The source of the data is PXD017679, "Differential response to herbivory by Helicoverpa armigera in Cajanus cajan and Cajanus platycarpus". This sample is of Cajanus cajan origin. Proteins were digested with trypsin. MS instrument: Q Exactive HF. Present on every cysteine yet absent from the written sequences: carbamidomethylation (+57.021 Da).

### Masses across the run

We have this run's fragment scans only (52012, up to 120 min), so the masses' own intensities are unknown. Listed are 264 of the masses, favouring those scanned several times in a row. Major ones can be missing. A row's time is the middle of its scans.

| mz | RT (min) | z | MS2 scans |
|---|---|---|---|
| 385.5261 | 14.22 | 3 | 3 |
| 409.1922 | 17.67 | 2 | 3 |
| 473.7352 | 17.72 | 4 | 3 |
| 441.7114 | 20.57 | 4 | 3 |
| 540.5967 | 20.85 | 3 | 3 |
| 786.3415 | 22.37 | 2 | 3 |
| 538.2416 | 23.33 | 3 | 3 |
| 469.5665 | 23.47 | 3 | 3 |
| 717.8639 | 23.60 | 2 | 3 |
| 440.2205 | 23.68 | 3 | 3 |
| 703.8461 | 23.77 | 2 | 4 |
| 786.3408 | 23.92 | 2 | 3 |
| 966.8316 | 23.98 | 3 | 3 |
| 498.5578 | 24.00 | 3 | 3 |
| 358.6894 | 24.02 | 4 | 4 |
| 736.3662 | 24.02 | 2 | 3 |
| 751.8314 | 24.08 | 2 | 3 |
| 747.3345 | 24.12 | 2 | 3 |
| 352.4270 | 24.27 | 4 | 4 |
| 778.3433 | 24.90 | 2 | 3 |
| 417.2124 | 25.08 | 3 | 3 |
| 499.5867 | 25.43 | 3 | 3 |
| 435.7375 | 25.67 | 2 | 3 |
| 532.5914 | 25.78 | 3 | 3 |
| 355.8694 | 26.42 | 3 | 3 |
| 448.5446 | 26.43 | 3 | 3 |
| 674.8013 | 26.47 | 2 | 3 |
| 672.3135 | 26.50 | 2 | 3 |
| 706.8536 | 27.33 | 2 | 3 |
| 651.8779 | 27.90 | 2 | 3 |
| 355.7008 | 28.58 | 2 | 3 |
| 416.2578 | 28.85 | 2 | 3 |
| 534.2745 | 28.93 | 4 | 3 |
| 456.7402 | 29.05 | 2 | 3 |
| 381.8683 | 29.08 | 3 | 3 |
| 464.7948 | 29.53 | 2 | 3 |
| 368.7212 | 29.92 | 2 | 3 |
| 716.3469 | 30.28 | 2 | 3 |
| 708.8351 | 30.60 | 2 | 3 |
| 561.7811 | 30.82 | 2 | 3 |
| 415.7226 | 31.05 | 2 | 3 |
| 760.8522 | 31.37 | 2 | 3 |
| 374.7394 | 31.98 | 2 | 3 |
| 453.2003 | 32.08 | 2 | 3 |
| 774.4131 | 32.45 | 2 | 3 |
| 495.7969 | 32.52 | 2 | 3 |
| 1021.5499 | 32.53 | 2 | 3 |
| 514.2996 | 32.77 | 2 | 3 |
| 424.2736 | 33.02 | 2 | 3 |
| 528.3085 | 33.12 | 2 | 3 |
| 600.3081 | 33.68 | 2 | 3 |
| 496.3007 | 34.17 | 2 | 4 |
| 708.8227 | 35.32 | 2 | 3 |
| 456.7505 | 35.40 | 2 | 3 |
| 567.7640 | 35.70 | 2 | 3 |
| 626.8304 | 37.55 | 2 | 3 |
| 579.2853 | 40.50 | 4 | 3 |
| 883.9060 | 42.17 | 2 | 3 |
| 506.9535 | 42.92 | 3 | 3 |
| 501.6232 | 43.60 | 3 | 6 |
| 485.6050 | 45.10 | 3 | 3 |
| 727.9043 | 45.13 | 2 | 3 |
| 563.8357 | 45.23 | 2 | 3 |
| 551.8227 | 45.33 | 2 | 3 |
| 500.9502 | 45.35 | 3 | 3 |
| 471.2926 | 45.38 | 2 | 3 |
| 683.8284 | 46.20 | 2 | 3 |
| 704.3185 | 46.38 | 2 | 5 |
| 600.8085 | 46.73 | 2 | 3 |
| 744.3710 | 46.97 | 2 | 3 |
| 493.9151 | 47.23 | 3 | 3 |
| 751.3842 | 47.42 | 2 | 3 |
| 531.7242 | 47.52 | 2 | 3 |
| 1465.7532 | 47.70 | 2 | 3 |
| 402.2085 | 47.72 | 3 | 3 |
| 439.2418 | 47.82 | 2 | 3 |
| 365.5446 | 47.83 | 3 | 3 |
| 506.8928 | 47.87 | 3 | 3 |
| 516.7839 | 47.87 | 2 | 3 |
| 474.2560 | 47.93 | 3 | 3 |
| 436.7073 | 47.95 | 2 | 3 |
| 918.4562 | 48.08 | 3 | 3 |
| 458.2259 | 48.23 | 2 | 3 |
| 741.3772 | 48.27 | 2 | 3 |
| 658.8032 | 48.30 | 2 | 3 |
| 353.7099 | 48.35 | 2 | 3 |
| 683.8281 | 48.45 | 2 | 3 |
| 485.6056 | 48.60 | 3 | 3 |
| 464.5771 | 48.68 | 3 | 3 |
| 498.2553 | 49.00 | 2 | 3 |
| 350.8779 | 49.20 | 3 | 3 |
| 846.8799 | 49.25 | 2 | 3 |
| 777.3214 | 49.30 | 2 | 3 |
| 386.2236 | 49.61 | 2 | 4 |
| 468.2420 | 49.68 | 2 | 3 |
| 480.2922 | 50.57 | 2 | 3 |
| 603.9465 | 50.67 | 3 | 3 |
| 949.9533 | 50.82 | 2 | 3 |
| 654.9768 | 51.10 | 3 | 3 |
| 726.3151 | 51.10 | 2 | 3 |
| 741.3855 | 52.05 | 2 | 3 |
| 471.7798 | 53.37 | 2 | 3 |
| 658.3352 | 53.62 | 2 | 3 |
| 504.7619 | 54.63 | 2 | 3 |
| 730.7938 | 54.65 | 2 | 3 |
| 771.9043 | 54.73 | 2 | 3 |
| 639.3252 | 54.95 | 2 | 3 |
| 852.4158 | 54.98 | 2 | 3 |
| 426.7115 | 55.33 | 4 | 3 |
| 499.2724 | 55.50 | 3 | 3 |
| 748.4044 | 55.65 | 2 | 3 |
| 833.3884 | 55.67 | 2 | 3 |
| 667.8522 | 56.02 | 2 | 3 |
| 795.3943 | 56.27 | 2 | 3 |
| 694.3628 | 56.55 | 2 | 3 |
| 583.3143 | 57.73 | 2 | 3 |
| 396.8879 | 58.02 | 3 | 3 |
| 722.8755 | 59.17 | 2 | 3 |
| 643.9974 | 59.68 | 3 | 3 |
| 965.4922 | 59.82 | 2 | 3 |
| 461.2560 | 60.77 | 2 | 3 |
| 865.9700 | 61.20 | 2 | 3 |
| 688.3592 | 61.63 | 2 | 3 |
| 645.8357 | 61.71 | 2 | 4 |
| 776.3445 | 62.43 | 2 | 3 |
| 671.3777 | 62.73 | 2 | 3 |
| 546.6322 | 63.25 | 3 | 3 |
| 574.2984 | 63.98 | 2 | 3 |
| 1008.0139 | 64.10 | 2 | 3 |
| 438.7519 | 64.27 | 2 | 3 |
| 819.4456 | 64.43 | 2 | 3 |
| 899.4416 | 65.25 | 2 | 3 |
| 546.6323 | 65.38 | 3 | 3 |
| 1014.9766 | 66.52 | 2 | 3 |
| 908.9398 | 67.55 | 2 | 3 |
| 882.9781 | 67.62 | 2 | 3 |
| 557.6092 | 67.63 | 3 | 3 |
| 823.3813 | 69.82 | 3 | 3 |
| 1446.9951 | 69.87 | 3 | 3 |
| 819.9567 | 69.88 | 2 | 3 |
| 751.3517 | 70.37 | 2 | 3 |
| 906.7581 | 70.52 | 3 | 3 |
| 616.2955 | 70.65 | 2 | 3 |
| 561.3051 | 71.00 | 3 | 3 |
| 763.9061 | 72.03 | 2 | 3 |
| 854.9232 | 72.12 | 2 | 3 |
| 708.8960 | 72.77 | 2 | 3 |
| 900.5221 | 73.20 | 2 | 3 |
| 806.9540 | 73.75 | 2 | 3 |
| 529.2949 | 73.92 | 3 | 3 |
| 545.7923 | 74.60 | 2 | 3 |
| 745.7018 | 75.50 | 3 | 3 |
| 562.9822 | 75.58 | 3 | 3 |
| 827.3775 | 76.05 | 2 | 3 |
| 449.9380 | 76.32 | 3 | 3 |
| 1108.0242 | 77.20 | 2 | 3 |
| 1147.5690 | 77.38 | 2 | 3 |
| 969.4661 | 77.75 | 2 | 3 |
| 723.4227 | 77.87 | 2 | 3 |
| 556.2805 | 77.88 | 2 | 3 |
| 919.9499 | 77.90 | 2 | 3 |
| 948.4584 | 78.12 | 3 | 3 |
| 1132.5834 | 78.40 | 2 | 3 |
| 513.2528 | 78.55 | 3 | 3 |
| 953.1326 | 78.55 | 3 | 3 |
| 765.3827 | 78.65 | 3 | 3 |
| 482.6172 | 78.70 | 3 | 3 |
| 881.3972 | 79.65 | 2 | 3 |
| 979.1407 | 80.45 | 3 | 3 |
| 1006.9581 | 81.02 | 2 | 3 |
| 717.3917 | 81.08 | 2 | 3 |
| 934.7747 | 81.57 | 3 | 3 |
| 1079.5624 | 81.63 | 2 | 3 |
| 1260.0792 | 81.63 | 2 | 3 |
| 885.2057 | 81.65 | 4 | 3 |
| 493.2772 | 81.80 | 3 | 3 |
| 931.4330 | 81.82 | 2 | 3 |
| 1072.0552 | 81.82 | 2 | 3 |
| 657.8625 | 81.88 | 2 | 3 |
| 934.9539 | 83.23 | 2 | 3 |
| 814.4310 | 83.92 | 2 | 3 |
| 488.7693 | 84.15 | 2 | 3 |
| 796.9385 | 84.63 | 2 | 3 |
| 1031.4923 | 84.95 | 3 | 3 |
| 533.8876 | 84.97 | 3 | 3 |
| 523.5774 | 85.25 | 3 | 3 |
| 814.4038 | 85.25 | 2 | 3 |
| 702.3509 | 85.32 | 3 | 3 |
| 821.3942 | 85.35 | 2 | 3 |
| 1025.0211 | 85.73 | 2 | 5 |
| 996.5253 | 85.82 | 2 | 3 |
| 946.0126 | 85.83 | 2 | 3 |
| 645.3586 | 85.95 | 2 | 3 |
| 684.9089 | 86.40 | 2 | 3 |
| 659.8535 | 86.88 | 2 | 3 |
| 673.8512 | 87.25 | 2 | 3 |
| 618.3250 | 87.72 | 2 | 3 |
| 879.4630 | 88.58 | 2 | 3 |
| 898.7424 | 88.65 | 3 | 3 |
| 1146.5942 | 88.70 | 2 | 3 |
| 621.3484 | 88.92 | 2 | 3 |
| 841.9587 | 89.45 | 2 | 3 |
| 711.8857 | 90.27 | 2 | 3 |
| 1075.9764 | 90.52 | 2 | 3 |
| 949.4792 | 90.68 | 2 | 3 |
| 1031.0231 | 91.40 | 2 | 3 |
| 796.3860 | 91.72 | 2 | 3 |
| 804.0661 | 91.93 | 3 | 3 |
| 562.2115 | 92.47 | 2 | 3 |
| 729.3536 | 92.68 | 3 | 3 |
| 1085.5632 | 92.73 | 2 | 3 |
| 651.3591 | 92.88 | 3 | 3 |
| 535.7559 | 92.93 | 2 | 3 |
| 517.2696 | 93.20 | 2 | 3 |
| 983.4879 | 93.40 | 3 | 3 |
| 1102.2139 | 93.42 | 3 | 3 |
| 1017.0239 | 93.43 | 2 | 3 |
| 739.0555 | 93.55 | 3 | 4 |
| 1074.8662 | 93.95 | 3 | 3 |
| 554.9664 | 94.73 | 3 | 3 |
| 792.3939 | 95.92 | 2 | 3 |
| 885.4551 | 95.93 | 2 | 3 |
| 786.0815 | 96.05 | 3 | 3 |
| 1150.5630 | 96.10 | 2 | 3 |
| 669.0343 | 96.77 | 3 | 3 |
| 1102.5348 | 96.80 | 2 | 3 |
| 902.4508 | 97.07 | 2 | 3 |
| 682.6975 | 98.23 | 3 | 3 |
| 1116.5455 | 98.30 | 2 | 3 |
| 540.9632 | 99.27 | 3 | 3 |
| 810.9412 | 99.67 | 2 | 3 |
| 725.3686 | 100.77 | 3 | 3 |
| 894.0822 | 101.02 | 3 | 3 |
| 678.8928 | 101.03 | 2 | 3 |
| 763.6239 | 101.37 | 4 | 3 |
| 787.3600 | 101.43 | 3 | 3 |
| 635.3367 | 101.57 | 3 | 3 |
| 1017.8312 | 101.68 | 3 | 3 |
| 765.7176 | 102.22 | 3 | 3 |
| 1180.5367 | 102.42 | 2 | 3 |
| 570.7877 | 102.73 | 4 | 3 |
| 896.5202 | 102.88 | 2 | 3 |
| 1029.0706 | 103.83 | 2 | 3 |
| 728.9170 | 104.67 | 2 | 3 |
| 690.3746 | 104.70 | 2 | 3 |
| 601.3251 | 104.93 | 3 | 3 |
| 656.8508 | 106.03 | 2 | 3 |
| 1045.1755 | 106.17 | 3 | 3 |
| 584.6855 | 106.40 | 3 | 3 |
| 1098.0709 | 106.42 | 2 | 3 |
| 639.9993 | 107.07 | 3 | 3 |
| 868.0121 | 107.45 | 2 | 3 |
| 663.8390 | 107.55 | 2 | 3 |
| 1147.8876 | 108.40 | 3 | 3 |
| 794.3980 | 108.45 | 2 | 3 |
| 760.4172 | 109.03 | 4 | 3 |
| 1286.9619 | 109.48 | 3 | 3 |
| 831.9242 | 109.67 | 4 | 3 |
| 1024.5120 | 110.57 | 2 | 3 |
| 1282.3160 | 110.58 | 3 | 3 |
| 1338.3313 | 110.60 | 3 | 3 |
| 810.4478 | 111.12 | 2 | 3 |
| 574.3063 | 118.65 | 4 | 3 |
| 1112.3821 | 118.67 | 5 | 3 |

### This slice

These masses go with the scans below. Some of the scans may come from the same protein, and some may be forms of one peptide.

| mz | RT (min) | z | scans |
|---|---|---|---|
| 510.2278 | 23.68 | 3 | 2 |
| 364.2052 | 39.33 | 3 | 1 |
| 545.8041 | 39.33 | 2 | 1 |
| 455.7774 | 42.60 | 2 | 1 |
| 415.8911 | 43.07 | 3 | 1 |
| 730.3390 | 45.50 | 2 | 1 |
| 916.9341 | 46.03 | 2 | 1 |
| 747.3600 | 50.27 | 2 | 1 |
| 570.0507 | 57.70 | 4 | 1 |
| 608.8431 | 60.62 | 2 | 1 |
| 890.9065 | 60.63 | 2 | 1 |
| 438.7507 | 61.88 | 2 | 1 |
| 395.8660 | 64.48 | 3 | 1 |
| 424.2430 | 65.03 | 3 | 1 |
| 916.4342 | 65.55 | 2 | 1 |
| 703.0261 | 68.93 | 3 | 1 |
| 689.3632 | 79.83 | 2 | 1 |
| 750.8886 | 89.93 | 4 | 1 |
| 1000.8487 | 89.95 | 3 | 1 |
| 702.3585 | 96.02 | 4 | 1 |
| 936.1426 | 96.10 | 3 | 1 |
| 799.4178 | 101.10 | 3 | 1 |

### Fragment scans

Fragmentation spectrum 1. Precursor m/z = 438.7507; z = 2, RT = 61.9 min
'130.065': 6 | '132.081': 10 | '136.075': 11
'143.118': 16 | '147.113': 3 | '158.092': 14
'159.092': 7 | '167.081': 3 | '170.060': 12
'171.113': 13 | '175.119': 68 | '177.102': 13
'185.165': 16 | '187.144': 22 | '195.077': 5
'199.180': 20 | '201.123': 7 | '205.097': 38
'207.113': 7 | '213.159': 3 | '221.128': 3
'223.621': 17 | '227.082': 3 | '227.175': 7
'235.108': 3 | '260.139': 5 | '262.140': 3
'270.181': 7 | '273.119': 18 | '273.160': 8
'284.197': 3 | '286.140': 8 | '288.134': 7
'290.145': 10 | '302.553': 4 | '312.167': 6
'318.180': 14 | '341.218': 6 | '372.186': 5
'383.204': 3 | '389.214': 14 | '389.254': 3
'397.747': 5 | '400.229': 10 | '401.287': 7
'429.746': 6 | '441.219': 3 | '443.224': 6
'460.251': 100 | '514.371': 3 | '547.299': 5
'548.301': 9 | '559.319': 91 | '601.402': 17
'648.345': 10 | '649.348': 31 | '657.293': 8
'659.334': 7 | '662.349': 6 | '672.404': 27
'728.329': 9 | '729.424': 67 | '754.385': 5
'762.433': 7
Proposed sequence: FGLVAVDR (prob. 0.99)
From: Beta-galactosidase (KK1_025554, A0A151SCR0)
Fragment ions: 143.118 [internal GL-CO], 158.092 [y_1-NH3], 171.113 [internal GL], 175.119 [y_1], 177.102 [a_2], 185.165 [internal LV-CO], 205.097 [b_2], 213.159 [internal LV], 270.181 [internal GLV], 273.119 [y_2-NH3], 284.197 [internal LVA], 286.140 [internal AVD], 290.145 [y_2], 318.180 [b_3], 341.218 [internal GLVA], 372.186 [y_3-NH3], 389.214 [y_3], 429.746 [precursor-H2O^2+], 443.224 [y_4-NH3], 460.251 [y_4], 559.319 [y_5], 672.404 [y_6], 729.424 [y_7]

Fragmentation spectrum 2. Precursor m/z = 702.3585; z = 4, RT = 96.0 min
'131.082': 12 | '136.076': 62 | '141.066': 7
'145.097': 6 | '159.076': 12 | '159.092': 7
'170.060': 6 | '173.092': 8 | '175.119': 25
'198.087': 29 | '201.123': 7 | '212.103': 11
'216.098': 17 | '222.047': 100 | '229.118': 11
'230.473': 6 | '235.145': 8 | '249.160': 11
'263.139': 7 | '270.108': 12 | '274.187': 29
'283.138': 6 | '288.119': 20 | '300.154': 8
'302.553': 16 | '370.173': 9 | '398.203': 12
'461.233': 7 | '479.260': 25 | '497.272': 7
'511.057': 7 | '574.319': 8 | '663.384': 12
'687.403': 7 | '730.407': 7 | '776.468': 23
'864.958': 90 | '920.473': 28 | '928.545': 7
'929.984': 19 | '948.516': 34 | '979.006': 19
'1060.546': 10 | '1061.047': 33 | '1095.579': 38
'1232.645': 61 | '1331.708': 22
Proposed sequence: ASGATADLYVEPGDKVHFGDLFLEVR (prob. 0.99)
From: persulfide dioxygenase (KK1_029395, A0A151S287)
Fragment ions: 131.082 [a_2], 136.076 [imm Y], 141.066 [b_2-H2O], 145.097 [internal AT-CO], 159.076 [b_2], 173.092 [internal AT], 175.119 [y_1], 198.087 [b_3-H2O], 201.123 [internal DL-CO], 216.098 [b_3], 229.118 [internal DL], 235.145 [internal YV-CO], 263.139 [internal YV], 270.108 [internal PGD], 274.187 [y_2], 288.119 [internal TAD], 300.154 [internal ADL], 370.173 [b_5-H2O], 398.203 [internal PGDK], 497.272 [internal PGDKV], 663.384 [y_5], 730.407 [y_12^2+], 776.468 [y_6], 864.958 [y_15^2+], 920.473 [y_16-H2O^2+], 948.516 [y_8], 979.006 [y_17^2+], 1060.546 [y_18^2+], 1095.579 [y_9], 1232.645 [y_10], 1331.708 [y_11]

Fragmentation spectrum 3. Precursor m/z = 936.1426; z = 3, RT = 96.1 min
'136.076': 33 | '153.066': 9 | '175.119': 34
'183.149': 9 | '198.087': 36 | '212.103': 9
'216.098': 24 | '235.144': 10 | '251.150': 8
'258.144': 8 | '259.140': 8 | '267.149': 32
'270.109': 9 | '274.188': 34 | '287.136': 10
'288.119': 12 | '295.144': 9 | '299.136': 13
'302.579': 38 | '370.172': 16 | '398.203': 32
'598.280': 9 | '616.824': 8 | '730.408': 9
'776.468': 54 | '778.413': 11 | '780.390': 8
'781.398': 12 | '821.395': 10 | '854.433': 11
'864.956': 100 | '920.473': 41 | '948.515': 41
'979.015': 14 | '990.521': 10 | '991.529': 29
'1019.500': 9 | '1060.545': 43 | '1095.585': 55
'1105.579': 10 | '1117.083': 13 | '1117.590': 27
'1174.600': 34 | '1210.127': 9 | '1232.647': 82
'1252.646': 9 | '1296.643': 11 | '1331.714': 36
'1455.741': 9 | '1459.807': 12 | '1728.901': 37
Same neutral mass as scan 2, in a different charge state and at about the same time. Recurring here: scan 2's y_8, y_9, y_10, y_11, y_12^2+, y_15^2+, y_17^2+ and y_18^2+.
Proposed sequence: ASGATADLYVEPGDKVHFGDLFLEVR (prob. 0.99)
From: persulfide dioxygenase (KK1_029395, A0A151S287)
Fragment ions: 136.076 [imm Y], 175.119 [y_1], 198.087 [b_3-H2O], 216.098 [b_3], 259.140 [a_4], 270.109 [internal PGD], 274.188 [y_2], 287.136 [b_4], 288.119 [internal TAD], 370.172 [b_5-H2O], 398.203 [internal PGDK], 616.824 [y_10^2+], 730.408 [y_12^2+], 776.468 [y_6], 864.956 [y_15^2+], 920.473 [y_16-H2O^2+], 948.515 [y_8], 979.015 [y_17^2+], 1060.545 [y_18^2+], 1095.585 [y_9], 1117.083 [y_19^2+], 1117.590 [y_19^2+ 13C], 1174.600 [y_20^2+], 1210.127 [y_21^2+], 1232.647 [y_10], 1331.714 [y_11], 1459.807 [y_12], 1728.901 [y_15]

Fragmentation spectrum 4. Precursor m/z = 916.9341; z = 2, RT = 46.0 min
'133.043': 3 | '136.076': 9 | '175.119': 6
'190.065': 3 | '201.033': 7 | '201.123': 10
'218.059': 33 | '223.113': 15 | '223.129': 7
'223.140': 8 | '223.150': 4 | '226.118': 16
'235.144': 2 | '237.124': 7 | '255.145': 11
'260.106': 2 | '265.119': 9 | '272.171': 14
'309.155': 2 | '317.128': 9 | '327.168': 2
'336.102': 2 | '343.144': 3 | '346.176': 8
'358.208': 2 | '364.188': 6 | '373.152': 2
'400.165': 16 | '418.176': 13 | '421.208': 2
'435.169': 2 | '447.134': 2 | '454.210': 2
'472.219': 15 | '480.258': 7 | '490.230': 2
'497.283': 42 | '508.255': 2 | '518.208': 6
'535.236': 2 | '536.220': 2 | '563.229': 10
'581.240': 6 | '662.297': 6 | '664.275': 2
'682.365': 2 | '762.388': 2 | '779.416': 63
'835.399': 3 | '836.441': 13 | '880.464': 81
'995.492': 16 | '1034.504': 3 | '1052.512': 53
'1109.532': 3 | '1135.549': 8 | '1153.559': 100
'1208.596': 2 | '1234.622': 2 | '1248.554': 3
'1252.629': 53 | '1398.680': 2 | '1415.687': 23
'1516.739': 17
Proposed sequence: GCVTYVTGDTPGQPQPR (prob. 0.99)
From: persulfide dioxygenase (KK1_029395, A0A151S287)
Fragment ions: 133.043 [imm C(cam)], 136.076 [imm Y], 175.119 [y_1], 190.065 [a_2], 201.123 [internal VT], 218.059 [b_2], 226.118 [internal QP], 237.124 [internal TY-CO], 255.145 [y_2-NH3], 260.106 [internal CV], 265.119 [internal TY], 272.171 [y_2], 317.128 [b_3], 346.176 [internal VTY-H2O], 364.188 [internal VTY], 400.165 [b_4-H2O], 418.176 [b_4], 421.208 [internal YVTG], 480.258 [y_4-NH3], 497.283 [y_4], 508.255 [internal PGQPQ], 563.229 [b_5-H2O], 581.240 [b_5], 662.297 [b_6-H2O], 682.365 [y_6], 762.388 [y_7-NH3], 779.416 [y_7], 880.464 [y_8], 995.492 [y_9], 1034.504 [y_10-H2O], 1052.512 [y_10], 1135.549 [y_11-H2O], 1153.559 [y_11], 1234.622 [y_12-H2O], 1252.629 [y_12], 1415.687 [y_13], 1516.739 [y_14]

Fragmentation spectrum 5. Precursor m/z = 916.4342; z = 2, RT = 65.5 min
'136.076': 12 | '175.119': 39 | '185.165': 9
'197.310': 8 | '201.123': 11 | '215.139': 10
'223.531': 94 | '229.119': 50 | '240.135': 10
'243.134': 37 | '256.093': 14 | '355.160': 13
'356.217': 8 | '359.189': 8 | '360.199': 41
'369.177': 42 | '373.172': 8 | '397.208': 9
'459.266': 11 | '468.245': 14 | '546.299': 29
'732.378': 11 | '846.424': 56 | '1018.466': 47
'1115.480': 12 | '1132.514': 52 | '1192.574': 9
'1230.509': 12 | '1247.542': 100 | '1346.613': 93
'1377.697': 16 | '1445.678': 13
Proposed sequence: LDASVVDNGDNWSVGQR (prob. 0.99)
From: ABC-type xenobiotic transporter (KK1_006871, A0A151U4F1)
Fragment ions: 175.119 [y_1], 201.123 [a_2], 229.119 [b_2], 360.199 [y_3], 369.177 [b_4-H2O], 373.172 [internal DASV], 459.266 [y_4], 468.245 [b_5-H2O], 546.299 [y_5], 732.378 [y_6], 846.424 [y_7], 1018.466 [y_9], 1115.480 [y_10-NH3], 1132.514 [y_10], 1230.509 [y_11-NH3], 1247.542 [y_11], 1346.613 [y_12], 1445.678 [y_13]

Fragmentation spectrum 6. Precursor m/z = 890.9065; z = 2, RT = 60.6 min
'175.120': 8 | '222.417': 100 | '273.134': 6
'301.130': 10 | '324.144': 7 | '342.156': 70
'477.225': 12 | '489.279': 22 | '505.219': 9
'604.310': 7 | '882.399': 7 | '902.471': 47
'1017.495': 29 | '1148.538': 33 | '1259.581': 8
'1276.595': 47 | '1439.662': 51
Proposed sequence: FGHYQMDGLQDNLSR (prob. 0.99)
From: Beta-galactosidase (KK1_025554, A0A151SCR0)
Fragment ions: 175.120 [y_1], 273.134 [internal HY-CO], 301.130 [internal HY], 324.144 [b_3-H2O], 342.156 [b_3], 477.225 [a_4], 489.279 [y_4], 505.219 [b_4], 604.310 [y_5], 882.399 [precursor-NH3^2+], 902.471 [y_8], 1017.495 [y_9], 1148.538 [y_10], 1259.581 [y_11-NH3], 1276.595 [y_11], 1439.662 [y_12]

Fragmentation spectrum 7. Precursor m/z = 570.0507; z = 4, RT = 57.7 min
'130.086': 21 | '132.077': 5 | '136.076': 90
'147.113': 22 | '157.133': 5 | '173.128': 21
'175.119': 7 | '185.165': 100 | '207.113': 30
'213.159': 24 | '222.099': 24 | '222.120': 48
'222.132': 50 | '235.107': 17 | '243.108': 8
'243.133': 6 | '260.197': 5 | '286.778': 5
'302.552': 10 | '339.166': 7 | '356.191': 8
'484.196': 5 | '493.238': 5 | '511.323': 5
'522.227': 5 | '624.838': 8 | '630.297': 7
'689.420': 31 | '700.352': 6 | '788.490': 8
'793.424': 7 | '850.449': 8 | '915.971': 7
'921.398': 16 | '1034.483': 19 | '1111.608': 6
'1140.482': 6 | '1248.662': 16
Proposed sequence: LVYAMNTHVHADHVTGTGLIK (prob. 0.99)
From: persulfide dioxygenase (KK1_029395, A0A151S287)
Fragment ions: 130.086 [y_1-NH3], 136.076 [imm Y], 147.113 [y_1], 185.165 [a_2], 207.113 [internal YA-CO], 213.159 [b_2], 235.107 [internal YA], 260.197 [y_2], 484.196 [internal MNTH], 624.838 [y_12^2+], 689.420 [y_7], 788.490 [y_8], 793.424 [y_15^2+], 850.449 [y_16^2+], 915.971 [y_17^2+], 1111.608 [y_11], 1248.662 [y_12]

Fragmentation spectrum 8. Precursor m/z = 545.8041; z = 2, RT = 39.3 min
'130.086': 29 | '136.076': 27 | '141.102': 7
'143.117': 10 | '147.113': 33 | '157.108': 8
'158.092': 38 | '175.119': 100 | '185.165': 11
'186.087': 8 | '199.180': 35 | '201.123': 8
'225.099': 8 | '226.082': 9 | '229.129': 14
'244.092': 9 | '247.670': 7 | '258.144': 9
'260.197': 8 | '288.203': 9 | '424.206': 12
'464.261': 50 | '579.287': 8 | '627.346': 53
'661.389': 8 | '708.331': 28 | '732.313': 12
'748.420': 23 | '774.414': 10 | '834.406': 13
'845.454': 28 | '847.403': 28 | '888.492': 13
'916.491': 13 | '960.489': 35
Proposed sequence: IIREDFAAR (prob. 0.99)
From: ABC-type xenobiotic transporter (KK1_006871, A0A151U4F1)
Fragment ions: 157.108 [y_1-H2O], 158.092 [y_1-NH3], 175.119 [y_1], 199.180 [a_2], 229.129 [y_2-NH3], 424.206 [y_7-NH3^2+], 464.261 [y_4], 579.287 [y_5], 627.346 [b_5], 708.331 [y_6], 774.414 [b_6], 845.454 [b_7], 847.403 [y_7-NH3], 888.492 [a_8], 916.491 [b_8], 960.489 [y_8-NH3]

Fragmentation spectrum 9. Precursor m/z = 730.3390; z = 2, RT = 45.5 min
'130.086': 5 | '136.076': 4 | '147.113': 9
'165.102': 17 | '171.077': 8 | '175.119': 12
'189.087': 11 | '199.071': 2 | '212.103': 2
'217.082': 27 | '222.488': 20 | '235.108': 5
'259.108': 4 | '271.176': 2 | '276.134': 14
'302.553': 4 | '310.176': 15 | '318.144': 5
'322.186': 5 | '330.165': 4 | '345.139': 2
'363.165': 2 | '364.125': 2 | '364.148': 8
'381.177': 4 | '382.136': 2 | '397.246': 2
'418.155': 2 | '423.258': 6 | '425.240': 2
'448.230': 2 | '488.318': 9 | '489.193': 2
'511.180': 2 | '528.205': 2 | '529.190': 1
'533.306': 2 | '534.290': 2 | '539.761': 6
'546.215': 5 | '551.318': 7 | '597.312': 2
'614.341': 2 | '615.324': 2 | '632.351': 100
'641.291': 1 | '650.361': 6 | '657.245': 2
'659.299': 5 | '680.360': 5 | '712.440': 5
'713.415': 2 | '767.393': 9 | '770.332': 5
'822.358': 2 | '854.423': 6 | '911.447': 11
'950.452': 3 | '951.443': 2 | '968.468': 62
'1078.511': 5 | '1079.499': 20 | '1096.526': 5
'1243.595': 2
Proposed sequence: TDFQGGSSEQLYK (prob. 0.99)
From: persulfide dioxygenase (KK1_029395, A0A151S287)
Fragment ions: 130.086 [y_1-NH3], 136.076 [imm Y], 147.113 [y_1], 189.087 [a_2], 199.071 [b_2-H2O], 217.082 [b_2], 276.134 [internal FQ], 310.176 [y_2], 345.139 [internal SEQ], 364.148 [b_3], 423.258 [y_3], 533.306 [y_4-H2O], 534.290 [y_4-NH3], 539.761 [y_10-H2O^2+], 551.318 [y_4], 680.360 [y_5], 767.393 [y_6], 854.423 [y_7], 911.447 [y_8], 950.452 [y_9-H2O], 951.443 [y_9-NH3], 968.468 [y_9], 1078.511 [y_10-H2O], 1079.499 [y_10-NH3], 1096.526 [y_10], 1243.595 [y_11]

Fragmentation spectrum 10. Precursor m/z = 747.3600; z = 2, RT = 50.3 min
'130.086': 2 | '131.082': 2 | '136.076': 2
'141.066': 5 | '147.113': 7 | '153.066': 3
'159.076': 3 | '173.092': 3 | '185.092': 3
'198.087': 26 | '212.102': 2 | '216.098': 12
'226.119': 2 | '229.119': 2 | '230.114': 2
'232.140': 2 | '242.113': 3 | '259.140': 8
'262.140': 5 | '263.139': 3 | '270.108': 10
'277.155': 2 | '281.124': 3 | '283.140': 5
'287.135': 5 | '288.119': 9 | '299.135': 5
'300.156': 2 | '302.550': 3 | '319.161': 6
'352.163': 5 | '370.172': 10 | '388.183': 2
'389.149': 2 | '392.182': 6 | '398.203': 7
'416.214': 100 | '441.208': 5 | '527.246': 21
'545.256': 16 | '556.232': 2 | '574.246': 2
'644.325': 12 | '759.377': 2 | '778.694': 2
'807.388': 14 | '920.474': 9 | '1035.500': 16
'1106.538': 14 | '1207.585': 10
Proposed sequence: ASGATADLYVEPGDK (prob. 0.99)
From: persulfide dioxygenase (KK1_029395, A0A151S287)
Fragment ions: 130.086 [y_1-NH3], 131.082 [a_2], 136.076 [imm Y], 141.066 [b_2-H2O], 147.113 [y_1], 159.076 [b_2], 173.092 [internal AT], 198.087 [b_3-H2O], 212.102 [internal GAT-H2O], 216.098 [b_3], 229.119 [internal DL], 230.114 [internal GAT], 259.140 [a_4], 262.140 [y_2], 263.139 [internal YV], 270.108 [internal PGD], 277.155 [internal LY], 287.135 [b_4], 288.119 [internal TAD], 300.156 [internal ADL], 319.161 [y_3], 370.172 [b_5-H2O], 388.183 [b_5], 392.182 [internal DLY], 398.203 [y_4-H2O], 416.214 [y_4], 441.208 [b_6-H2O], 527.246 [y_5-H2O], 545.256 [y_5], 556.232 [b_7-H2O], 574.246 [b_7], 644.325 [y_6], 807.388 [y_7], 920.474 [y_8], 1035.500 [y_9], 1106.538 [y_10], 1207.585 [y_11]

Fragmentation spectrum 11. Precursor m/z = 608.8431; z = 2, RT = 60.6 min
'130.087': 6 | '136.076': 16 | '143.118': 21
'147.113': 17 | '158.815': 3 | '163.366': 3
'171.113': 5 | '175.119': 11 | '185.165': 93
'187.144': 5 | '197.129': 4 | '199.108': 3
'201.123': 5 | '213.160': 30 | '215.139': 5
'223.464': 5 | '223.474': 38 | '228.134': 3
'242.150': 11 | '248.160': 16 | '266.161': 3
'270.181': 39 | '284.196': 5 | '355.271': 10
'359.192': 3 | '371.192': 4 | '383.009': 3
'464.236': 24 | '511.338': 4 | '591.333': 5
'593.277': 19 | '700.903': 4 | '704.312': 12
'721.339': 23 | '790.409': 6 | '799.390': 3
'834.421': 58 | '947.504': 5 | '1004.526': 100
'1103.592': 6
Proposed sequence: LVGILQESETK (prob. 0.99)
From: Serine aminopeptidase S33 domain-containing protein (KK1_003822, A0A151SRV7)
Fragment ions: 130.087 [y_1-NH3], 143.118 [internal GI-CO], 147.113 [y_1], 171.113 [internal GI], 185.165 [a_2], 213.160 [b_2], 242.150 [internal LQ], 248.160 [y_2], 270.181 [b_3], 284.196 [internal GIL], 359.192 [y_3-H2O], 371.192 [internal LQE], 464.236 [y_4], 593.277 [y_5], 704.312 [y_6-NH3], 721.339 [y_6], 834.421 [y_7], 947.504 [y_8], 1004.526 [y_9], 1103.592 [y_10]

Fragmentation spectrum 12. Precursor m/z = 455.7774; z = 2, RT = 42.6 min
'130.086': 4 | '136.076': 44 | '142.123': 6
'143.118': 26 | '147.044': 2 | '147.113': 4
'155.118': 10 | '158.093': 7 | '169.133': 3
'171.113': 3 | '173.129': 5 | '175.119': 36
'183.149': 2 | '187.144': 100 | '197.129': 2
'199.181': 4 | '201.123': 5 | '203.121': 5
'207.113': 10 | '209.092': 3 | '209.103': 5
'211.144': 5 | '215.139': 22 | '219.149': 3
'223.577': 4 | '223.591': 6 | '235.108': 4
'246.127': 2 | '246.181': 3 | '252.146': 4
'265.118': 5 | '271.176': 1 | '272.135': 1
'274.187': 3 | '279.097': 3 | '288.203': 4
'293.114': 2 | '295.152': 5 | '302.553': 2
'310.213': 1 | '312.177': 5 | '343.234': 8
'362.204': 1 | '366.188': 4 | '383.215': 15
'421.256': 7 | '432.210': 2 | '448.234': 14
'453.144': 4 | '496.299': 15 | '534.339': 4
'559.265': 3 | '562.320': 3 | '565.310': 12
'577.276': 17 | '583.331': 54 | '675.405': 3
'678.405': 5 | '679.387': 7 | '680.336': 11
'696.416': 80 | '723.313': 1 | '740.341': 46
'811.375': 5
Proposed sequence: TIISIAHR (prob. 0.99)
From: ABC-type xenobiotic transporter (KK1_006871, A0A151U4F1)
Fragment ions: 158.093 [y_1-NH3], 173.129 [internal IS-CO], 175.119 [y_1], 187.144 [a_2], 197.129 [b_2-H2O], 201.123 [internal IS], 209.103 [internal AH], 215.139 [b_2], 295.152 [y_2-NH3], 310.213 [b_3-H2O], 312.177 [y_2], 366.188 [y_3-NH3], 383.215 [y_3], 496.299 [y_4], 583.331 [y_5], 678.405 [y_6-H2O], 679.387 [y_6-NH3], 696.416 [y_6]

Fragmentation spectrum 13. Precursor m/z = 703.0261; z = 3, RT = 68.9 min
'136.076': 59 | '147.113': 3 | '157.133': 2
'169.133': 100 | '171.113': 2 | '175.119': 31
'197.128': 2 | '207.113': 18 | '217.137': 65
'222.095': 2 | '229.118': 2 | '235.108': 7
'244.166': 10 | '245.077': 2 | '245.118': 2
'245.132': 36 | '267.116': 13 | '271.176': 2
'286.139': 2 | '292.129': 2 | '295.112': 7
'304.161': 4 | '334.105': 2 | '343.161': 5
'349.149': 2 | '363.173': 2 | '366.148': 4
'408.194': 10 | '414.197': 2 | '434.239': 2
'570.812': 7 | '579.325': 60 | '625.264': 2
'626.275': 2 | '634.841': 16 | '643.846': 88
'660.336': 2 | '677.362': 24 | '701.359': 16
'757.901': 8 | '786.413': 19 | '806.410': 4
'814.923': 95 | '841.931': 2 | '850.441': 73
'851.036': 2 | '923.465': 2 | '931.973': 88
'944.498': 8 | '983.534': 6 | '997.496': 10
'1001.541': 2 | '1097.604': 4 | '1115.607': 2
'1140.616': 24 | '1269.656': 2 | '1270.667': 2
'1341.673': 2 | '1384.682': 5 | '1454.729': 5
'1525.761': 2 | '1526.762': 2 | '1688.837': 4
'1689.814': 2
Proposed sequence: LMYAGGLDEPVQRPYIER (prob. 0.99)
From: Beta-galactosidase (KK1_025554, A0A151SCR0)
Fragment ions: 136.076 [imm Y], 169.133 [internal PV-CO], 171.113 [internal GL], 175.119 [y_1], 197.128 [internal PV], 207.113 [internal YA-CO], 217.137 [a_2], 229.118 [internal LD], 235.108 [internal YA], 245.077 [internal DE], 245.132 [b_2], 267.116 [internal MY-CO], 286.139 [internal GLD], 292.129 [internal YAG], 295.112 [internal MY], 304.161 [y_2], 343.161 [internal GGLD], 349.149 [internal YAGG], 366.148 [internal MYA], 408.194 [b_3], 570.812 [y_9-NH3^2+], 579.325 [y_9^2+], 634.841 [y_10-H2O^2+], 643.846 [y_10^2+], 660.336 [y_5-NH3], 677.362 [y_5], 701.359 [y_11^2+], 757.901 [y_12^2+], 786.413 [y_13^2+], 806.410 [y_14-NH3^2+], 814.923 [y_14^2+], 841.931 [y_15-NH3^2+], 850.441 [y_15^2+], 923.465 [y_16-NH3^2+], 931.973 [y_16^2+], 944.498 [y_7-NH3], 997.496 [y_17^2+], 1140.616 [y_9-NH3], 1269.656 [y_10-NH3], 1270.667 [y_10-NH3 13C], 1384.682 [y_11-NH3]

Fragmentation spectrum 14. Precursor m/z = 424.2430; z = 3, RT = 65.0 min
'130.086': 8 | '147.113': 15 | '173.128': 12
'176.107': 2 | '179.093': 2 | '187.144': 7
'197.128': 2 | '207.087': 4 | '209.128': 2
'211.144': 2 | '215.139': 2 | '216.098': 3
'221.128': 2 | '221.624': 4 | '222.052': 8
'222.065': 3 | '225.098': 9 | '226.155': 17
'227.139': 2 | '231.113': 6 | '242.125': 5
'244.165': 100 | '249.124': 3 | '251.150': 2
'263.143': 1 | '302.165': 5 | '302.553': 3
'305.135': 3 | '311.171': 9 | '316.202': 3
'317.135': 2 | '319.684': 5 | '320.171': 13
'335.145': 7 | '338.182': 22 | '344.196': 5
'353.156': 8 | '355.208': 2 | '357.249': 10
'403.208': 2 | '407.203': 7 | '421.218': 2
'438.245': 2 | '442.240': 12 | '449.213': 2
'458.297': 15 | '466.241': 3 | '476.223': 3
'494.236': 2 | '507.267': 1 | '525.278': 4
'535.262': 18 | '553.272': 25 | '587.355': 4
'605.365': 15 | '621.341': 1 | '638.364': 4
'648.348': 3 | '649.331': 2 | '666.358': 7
Proposed sequence: SIHSQIFTLPK (prob. 0.98)
From: persulfide dioxygenase (KK1_029395, A0A151S287)
Fragment ions: 130.086 [y_1-NH3], 147.113 [y_1], 173.128 [a_2], 187.144 [internal TL-CO], 197.128 [internal TL-H2O], 207.087 [internal HS-H2O], 211.144 [internal LP], 215.139 [internal TL], 216.098 [internal SQ], 221.128 [internal FT-CO], 225.098 [internal HS], 226.155 [y_2-H2O], 227.139 [y_2-NH3], 231.113 [internal FT-H2O], 244.165 [y_2], 249.124 [internal FT], 251.150 [internal IH], 320.171 [b_3-H2O], 335.145 [internal HSQ-H2O], 338.182 [b_3], 353.156 [internal HSQ], 357.249 [y_3], 407.203 [b_4-H2O], 458.297 [y_4], 466.241 [internal IHSQ], 525.278 [a_5], 535.262 [b_5-H2O], 553.272 [b_5], 587.355 [y_5-H2O], 605.365 [y_5], 638.364 [a_6], 648.348 [b_6-H2O], 649.331 [b_6-NH3], 666.358 [b_6]

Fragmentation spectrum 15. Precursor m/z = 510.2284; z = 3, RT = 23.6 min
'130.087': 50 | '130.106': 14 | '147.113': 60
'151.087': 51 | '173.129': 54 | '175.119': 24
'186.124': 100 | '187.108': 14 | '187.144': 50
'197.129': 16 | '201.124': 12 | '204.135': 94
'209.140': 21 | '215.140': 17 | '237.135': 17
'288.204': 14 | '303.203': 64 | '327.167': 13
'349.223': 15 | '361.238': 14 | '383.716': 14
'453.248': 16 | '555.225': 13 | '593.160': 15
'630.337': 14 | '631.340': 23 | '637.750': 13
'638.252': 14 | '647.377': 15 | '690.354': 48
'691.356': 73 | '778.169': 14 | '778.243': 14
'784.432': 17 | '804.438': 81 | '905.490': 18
Proposed sequence: no reliable match

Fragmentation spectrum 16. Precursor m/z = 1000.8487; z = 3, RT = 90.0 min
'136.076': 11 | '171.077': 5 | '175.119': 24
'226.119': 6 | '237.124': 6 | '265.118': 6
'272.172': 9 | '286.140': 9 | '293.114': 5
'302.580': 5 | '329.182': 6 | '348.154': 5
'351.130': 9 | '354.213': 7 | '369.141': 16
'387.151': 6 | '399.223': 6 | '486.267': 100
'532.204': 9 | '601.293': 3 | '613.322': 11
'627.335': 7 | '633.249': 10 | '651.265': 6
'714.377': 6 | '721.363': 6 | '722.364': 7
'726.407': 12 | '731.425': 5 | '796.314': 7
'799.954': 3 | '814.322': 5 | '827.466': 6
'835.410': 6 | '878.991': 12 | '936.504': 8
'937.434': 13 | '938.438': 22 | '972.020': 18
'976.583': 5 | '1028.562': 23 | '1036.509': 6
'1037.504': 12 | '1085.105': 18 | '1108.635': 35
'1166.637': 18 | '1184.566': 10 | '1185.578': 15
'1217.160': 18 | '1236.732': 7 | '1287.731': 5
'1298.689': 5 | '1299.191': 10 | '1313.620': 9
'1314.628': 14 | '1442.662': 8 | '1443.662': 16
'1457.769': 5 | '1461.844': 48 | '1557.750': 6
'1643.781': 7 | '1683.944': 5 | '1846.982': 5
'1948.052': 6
Proposed sequence: ESSTYTYLLADASHPQKPALLIDPVDR (prob. 0.99)
From: persulfide dioxygenase (KK1_029395, A0A151S287)
Fragment ions: 136.076 [imm Y], 175.119 [y_1], 226.119 [internal PQ], 237.124 [internal TY-CO], 265.118 [internal TY], 354.213 [internal PQK], 387.151 [b_4-H2O], 486.267 [y_4], 601.293 [y_5], 651.265 [b_6-H2O], 714.377 [y_6], 731.425 [y_13^2+], 799.954 [y_14^2+], 814.322 [b_7-H2O], 827.466 [y_7], 878.991 [y_16^2+], 936.504 [y_17^2+], 938.438 [b_17-NH3^2+], 972.020 [y_18^2+], 1028.562 [y_19^2+], 1085.105 [y_20^2+], 1108.635 [y_10], 1166.637 [y_21^2+], 1217.160 [y_22^2+], 1236.732 [y_11], 1298.689 [y_23^2+], 1299.191 [y_23^2+ 13C], 1461.844 [y_13]

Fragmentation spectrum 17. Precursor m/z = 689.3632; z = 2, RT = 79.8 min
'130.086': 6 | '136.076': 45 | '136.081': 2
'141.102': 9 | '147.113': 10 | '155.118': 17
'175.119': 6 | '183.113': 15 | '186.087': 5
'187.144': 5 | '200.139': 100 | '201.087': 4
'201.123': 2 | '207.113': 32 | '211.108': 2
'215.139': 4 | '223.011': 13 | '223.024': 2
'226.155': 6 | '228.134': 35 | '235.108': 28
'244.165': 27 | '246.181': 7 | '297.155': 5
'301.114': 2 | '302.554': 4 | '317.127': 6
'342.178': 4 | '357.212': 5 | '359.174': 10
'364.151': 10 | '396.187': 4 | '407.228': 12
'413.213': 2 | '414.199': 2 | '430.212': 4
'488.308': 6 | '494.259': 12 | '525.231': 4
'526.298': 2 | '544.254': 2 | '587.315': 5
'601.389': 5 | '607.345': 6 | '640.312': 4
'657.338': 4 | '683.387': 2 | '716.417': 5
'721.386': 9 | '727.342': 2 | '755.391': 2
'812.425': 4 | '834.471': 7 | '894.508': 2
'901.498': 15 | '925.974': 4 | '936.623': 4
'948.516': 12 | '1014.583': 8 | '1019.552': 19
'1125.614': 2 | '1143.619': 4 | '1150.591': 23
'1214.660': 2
Proposed sequence: NIMANLNLSYPK (prob. 0.99)
From: persulfide dioxygenase (KK1_029395, A0A151S287)
Fragment ions: 130.086 [y_1-NH3], 136.076 [imm Y], 147.113 [y_1], 183.113 [internal LS-H2O], 186.087 [internal AN], 200.139 [a_2], 201.123 [internal LS], 211.108 [b_2-NH3], 226.155 [y_2-H2O], 228.134 [b_2], 244.165 [y_2], 317.127 [internal MAN], 342.178 [internal NLN], 359.174 [b_3], 407.228 [y_3], 413.213 [internal ANLN], 430.212 [b_4], 494.259 [y_4], 544.254 [b_5], 607.345 [y_5], 640.312 [b_6-NH3], 657.338 [b_6], 721.386 [y_6], 834.471 [y_7], 948.516 [y_8], 1019.552 [y_9], 1150.591 [y_10]

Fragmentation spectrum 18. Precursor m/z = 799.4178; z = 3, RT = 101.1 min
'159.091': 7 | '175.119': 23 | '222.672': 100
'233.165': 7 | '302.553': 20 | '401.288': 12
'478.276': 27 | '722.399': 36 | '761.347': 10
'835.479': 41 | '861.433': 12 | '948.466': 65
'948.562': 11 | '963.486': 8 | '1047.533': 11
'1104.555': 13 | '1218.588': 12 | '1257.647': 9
Proposed sequence: HLNIPFIITENGVSDETDLIR (prob. 0.99)
From: Beta-galactosidase (KK1_025554, A0A151SCR0)
Fragment ions: 175.119 [y_1], 401.288 [y_3], 478.276 [b_4], 722.399 [b_6], 835.479 [b_7], 861.433 [y_7], 948.466 [y_8], 948.562 [b_8], 1047.533 [y_9], 1104.555 [y_10], 1218.588 [y_11]

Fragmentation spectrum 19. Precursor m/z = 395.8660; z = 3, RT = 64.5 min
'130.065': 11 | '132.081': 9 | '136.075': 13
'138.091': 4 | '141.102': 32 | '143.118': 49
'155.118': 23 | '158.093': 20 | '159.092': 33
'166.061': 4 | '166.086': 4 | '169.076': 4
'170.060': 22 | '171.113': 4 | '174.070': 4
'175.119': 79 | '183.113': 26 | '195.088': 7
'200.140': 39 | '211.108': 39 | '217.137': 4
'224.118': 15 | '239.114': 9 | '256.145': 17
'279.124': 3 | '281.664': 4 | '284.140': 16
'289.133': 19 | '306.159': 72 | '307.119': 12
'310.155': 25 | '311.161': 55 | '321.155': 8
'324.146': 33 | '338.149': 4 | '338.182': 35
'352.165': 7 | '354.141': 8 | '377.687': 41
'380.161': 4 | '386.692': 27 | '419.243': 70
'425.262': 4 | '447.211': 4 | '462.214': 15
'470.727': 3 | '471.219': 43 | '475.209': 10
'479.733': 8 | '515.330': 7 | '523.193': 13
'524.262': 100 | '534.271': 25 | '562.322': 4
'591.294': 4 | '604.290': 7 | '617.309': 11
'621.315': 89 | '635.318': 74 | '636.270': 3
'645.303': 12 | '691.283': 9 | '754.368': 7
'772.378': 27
Proposed sequence: NLWHTDLMR (prob. 0.99)
From: PLAC8 family protein (KK1_011911, A0A151TF47)
Fragment ions: 158.093 [y_1-NH3], 159.092 [imm W], 175.119 [y_1], 200.140 [a_2], 211.108 [b_2-NH3], 239.114 [internal HT], 289.133 [y_2-NH3], 306.159 [y_2], 324.146 [internal WH], 354.141 [internal HTD], 377.687 [y_6-H2O^2+], 386.692 [y_6^2+], 419.243 [y_3], 470.727 [y_7-H2O^2+], 471.219 [y_7-NH3^2+], 479.733 [y_7^2+], 534.271 [y_4], 617.309 [y_5-H2O], 635.318 [y_5], 754.368 [y_6-H2O], 772.378 [y_6]

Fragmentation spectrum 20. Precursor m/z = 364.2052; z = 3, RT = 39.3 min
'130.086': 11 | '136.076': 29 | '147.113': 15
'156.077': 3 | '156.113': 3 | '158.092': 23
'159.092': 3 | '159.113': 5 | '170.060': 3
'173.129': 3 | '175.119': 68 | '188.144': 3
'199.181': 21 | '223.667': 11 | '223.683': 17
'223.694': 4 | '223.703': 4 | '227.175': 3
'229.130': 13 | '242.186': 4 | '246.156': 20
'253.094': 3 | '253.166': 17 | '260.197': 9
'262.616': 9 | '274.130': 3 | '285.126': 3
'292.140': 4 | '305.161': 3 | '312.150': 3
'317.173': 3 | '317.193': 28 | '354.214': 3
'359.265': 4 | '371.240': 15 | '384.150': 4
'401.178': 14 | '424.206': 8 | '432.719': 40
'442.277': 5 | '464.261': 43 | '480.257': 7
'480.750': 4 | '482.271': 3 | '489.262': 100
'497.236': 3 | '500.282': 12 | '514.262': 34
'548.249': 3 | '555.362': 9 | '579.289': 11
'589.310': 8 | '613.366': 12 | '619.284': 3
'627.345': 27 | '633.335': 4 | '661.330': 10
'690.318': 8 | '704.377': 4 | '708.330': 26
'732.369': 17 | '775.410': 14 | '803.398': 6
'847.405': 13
Same neutral mass as scan 8, in a different charge state and at about the same time. Shared peaks include scan 8's b_5, y_1, y_4, y_5 and y_6.
Proposed sequence: IIREDFAAR (prob. 0.99)
From: ABC-type xenobiotic transporter (KK1_006871, A0A151U4F1)
Fragment ions: 158.092 [y_1-NH3], 175.119 [y_1], 199.181 [a_2], 227.175 [b_2], 229.130 [y_2-NH3], 246.156 [y_2], 317.193 [y_3], 401.178 [internal RED], 424.206 [y_7-NH3^2+], 432.719 [y_7^2+], 464.261 [y_4], 480.257 [y_8-H2O^2+], 480.750 [y_8-NH3^2+], 489.262 [y_8^2+], 514.262 [internal IRED], 548.249 [internal REDF], 579.289 [y_5], 627.345 [b_5], 690.318 [y_6-H2O], 708.330 [y_6], 847.405 [y_7-NH3]

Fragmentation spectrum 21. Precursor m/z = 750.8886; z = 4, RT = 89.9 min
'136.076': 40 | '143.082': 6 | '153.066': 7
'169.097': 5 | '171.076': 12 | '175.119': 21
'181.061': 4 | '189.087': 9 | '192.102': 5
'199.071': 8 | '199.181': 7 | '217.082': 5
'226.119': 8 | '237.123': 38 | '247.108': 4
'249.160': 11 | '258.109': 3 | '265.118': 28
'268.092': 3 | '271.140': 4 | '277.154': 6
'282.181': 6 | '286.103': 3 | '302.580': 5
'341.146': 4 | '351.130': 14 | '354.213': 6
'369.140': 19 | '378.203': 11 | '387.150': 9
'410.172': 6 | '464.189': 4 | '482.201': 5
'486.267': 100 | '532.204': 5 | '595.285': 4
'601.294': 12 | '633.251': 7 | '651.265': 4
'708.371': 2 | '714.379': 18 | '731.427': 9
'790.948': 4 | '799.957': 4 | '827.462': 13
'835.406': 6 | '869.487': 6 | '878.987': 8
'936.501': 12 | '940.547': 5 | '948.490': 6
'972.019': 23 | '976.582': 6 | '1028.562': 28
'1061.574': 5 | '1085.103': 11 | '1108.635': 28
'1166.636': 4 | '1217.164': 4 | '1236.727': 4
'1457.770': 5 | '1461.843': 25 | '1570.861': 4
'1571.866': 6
Same neutral mass as scan 16, at another charge and at about the same time. The peaks in common include scan 16's y_14^2+, y_16^2+, y_17^2+, y_18^2+, y_19^2+, y_20^2+, y_21^2+ and y_22^2+.
Proposed sequence: ESSTYTYLLADASHPQKPALLIDPVDR (prob. 0.99)
From: persulfide dioxygenase (KK1_029395, A0A151S287)
Fragment ions: 136.076 [imm Y], 169.097 [internal PA], 175.119 [y_1], 189.087 [a_2], 199.071 [b_2-H2O], 217.082 [b_2], 226.119 [internal PQ], 237.123 [internal TY-CO], 247.108 [internal TY-H2O], 249.160 [internal YL-CO], 258.109 [internal ADA], 265.118 [internal TY], 277.154 [internal YL], 282.181 [internal PAL], 286.103 [b_3-H2O], 354.213 [internal PQK], 378.203 [internal TYL], 387.150 [b_4-H2O], 486.267 [y_4], 601.294 [y_5], 651.265 [b_6-H2O], 714.379 [y_6], 731.427 [y_13^2+], 790.948 [y_14-H2O^2+], 799.957 [y_14^2+], 827.462 [y_7], 878.987 [y_16^2+], 936.501 [y_17^2+], 940.547 [y_8], 972.019 [y_18^2+], 1028.562 [y_19^2+], 1085.103 [y_20^2+], 1108.635 [y_10], 1166.636 [y_21^2+], 1217.164 [y_22^2+], 1236.727 [y_11], 1461.843 [y_13]

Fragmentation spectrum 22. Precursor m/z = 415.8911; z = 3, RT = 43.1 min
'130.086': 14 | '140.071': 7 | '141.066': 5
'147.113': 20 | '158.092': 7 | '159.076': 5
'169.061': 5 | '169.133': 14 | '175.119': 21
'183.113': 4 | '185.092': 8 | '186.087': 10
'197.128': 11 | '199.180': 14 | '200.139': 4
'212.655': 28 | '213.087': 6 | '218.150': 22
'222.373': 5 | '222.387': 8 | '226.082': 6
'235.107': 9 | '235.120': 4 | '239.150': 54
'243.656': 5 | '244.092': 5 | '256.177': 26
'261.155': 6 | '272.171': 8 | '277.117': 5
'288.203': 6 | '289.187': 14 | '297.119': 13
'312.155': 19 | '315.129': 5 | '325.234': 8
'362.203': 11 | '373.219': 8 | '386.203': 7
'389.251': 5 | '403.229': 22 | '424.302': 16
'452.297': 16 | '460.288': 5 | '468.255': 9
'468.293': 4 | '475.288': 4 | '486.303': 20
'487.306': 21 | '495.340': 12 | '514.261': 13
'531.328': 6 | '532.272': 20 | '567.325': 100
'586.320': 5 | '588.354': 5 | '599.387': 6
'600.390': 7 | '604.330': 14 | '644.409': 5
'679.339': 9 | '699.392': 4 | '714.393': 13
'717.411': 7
Proposed sequence: VRPVDFENAAK (prob. 0.99)
From: Apyrase (KK1_024889, A0A151SEK3)
Fragment ions: 130.086 [y_1-NH3], 147.113 [y_1], 158.092 [internal NA-CO], 169.133 [internal PV-CO], 186.087 [internal NA], 197.128 [internal PV], 200.139 [y_2-H2O], 218.150 [y_2], 226.082 [internal EN-H2O], 239.150 [b_2-NH3], 244.092 [internal EN], 256.177 [b_2], 277.117 [internal FE], 289.187 [y_3], 297.119 [internal ENA-H2O], 312.155 [internal PVD], 315.129 [internal ENA], 325.234 [a_3], 386.203 [y_4-NH3], 403.229 [y_4], 424.302 [a_4], 452.297 [b_4], 468.255 [internal RPVD], 514.261 [y_5-H2O], 532.272 [y_5], 567.325 [b_5], 679.339 [y_6], 714.393 [b_6]

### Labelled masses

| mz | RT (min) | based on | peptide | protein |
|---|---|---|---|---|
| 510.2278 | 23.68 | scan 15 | no label | - |
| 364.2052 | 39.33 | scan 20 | IIREDFAAR | ABC-type xenobiotic transporter (A0A151U4F1) |
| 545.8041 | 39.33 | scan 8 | IIREDFAAR | ABC-type xenobiotic transporter (A0A151U4F1) |
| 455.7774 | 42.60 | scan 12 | TIISIAHR | ABC-type xenobiotic transporter (A0A151U4F1) |
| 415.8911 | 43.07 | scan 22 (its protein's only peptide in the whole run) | VRPVDFENAAK | Apyrase (A0A151SEK3) (rests on one peptide) |
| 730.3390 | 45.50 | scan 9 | TDFQGGSSEQLYK | persulfide dioxygenase (A0A151S287) |
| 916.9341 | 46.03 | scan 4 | GCVTYVTGDTPGQPQPR | persulfide dioxygenase (A0A151S287) |
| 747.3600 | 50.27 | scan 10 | ASGATADLYVEPGDK | persulfide dioxygenase (A0A151S287) |
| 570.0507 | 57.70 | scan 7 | LVYAMNTHVHADHVTGTGLIK | persulfide dioxygenase (A0A151S287) |
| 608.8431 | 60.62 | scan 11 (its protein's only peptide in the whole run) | LVGILQESETK | Serine aminopeptidase S33 domain-containing protein (A0A151SRV7) (rests on one peptide) |
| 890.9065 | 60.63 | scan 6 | FGHYQMDGLQDNLSR | Beta-galactosidase (A0A151SCR0) |
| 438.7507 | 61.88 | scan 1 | FGLVAVDR | Beta-galactosidase (A0A151SCR0) |
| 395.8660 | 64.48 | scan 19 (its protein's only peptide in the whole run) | NLWHTDLMR | PLAC8 family protein (A0A151TF47) (rests on one peptide) |
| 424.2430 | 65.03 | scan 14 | SIHSQIFTLPK | persulfide dioxygenase (A0A151S287) |
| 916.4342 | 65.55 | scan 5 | LDASVVDNGDNWSVGQR | ABC-type xenobiotic transporter (A0A151U4F1) |
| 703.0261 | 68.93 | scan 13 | LMYAGGLDEPVQRPYIER | Beta-galactosidase (A0A151SCR0) |
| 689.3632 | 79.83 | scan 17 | NIMANLNLSYPK | persulfide dioxygenase (A0A151S287) |
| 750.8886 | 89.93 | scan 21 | ESSTYTYLLADASHPQKPALLIDPVDR | persulfide dioxygenase (A0A151S287) |
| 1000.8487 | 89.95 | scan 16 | ESSTYTYLLADASHPQKPALLIDPVDR | persulfide dioxygenase (A0A151S287) |
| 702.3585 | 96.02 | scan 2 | ASGATADLYVEPGDKVHFGDLFLEVR | persulfide dioxygenase (A0A151S287) |
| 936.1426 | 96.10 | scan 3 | ASGATADLYVEPGDKVHFGDLFLEVR | persulfide dioxygenase (A0A151S287) |
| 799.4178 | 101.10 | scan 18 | HLNIPFIITENGVSDETDLIR | Beta-galactosidase (A0A151SCR0) |

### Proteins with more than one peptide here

- Scans 1, 6, 13 and 18: 4 peptides of Beta-galactosidase (KK1_025554, A0A151SCR0). These scans cover residues 440-460, 503-510, 567-584 and 588-602 of its 636 residues.
- Scans 2, 3, 4, 7, 9, 10, 14, 16, 17 and 21: 8 peptides of persulfide dioxygenase (KK1_029395, A0A151S287). These scans cover residues 19-45, 61-81, 94-119, 127-143, 159-182 and 219-230 of its 249 residues.
- Scans 5, 8, 12 and 20: 3 peptides of ABC-type xenobiotic transporter (KK1_006871, A0A151U4F1). These scans cover residues 1326-1342 and 1378-1394 of its 1442 residues.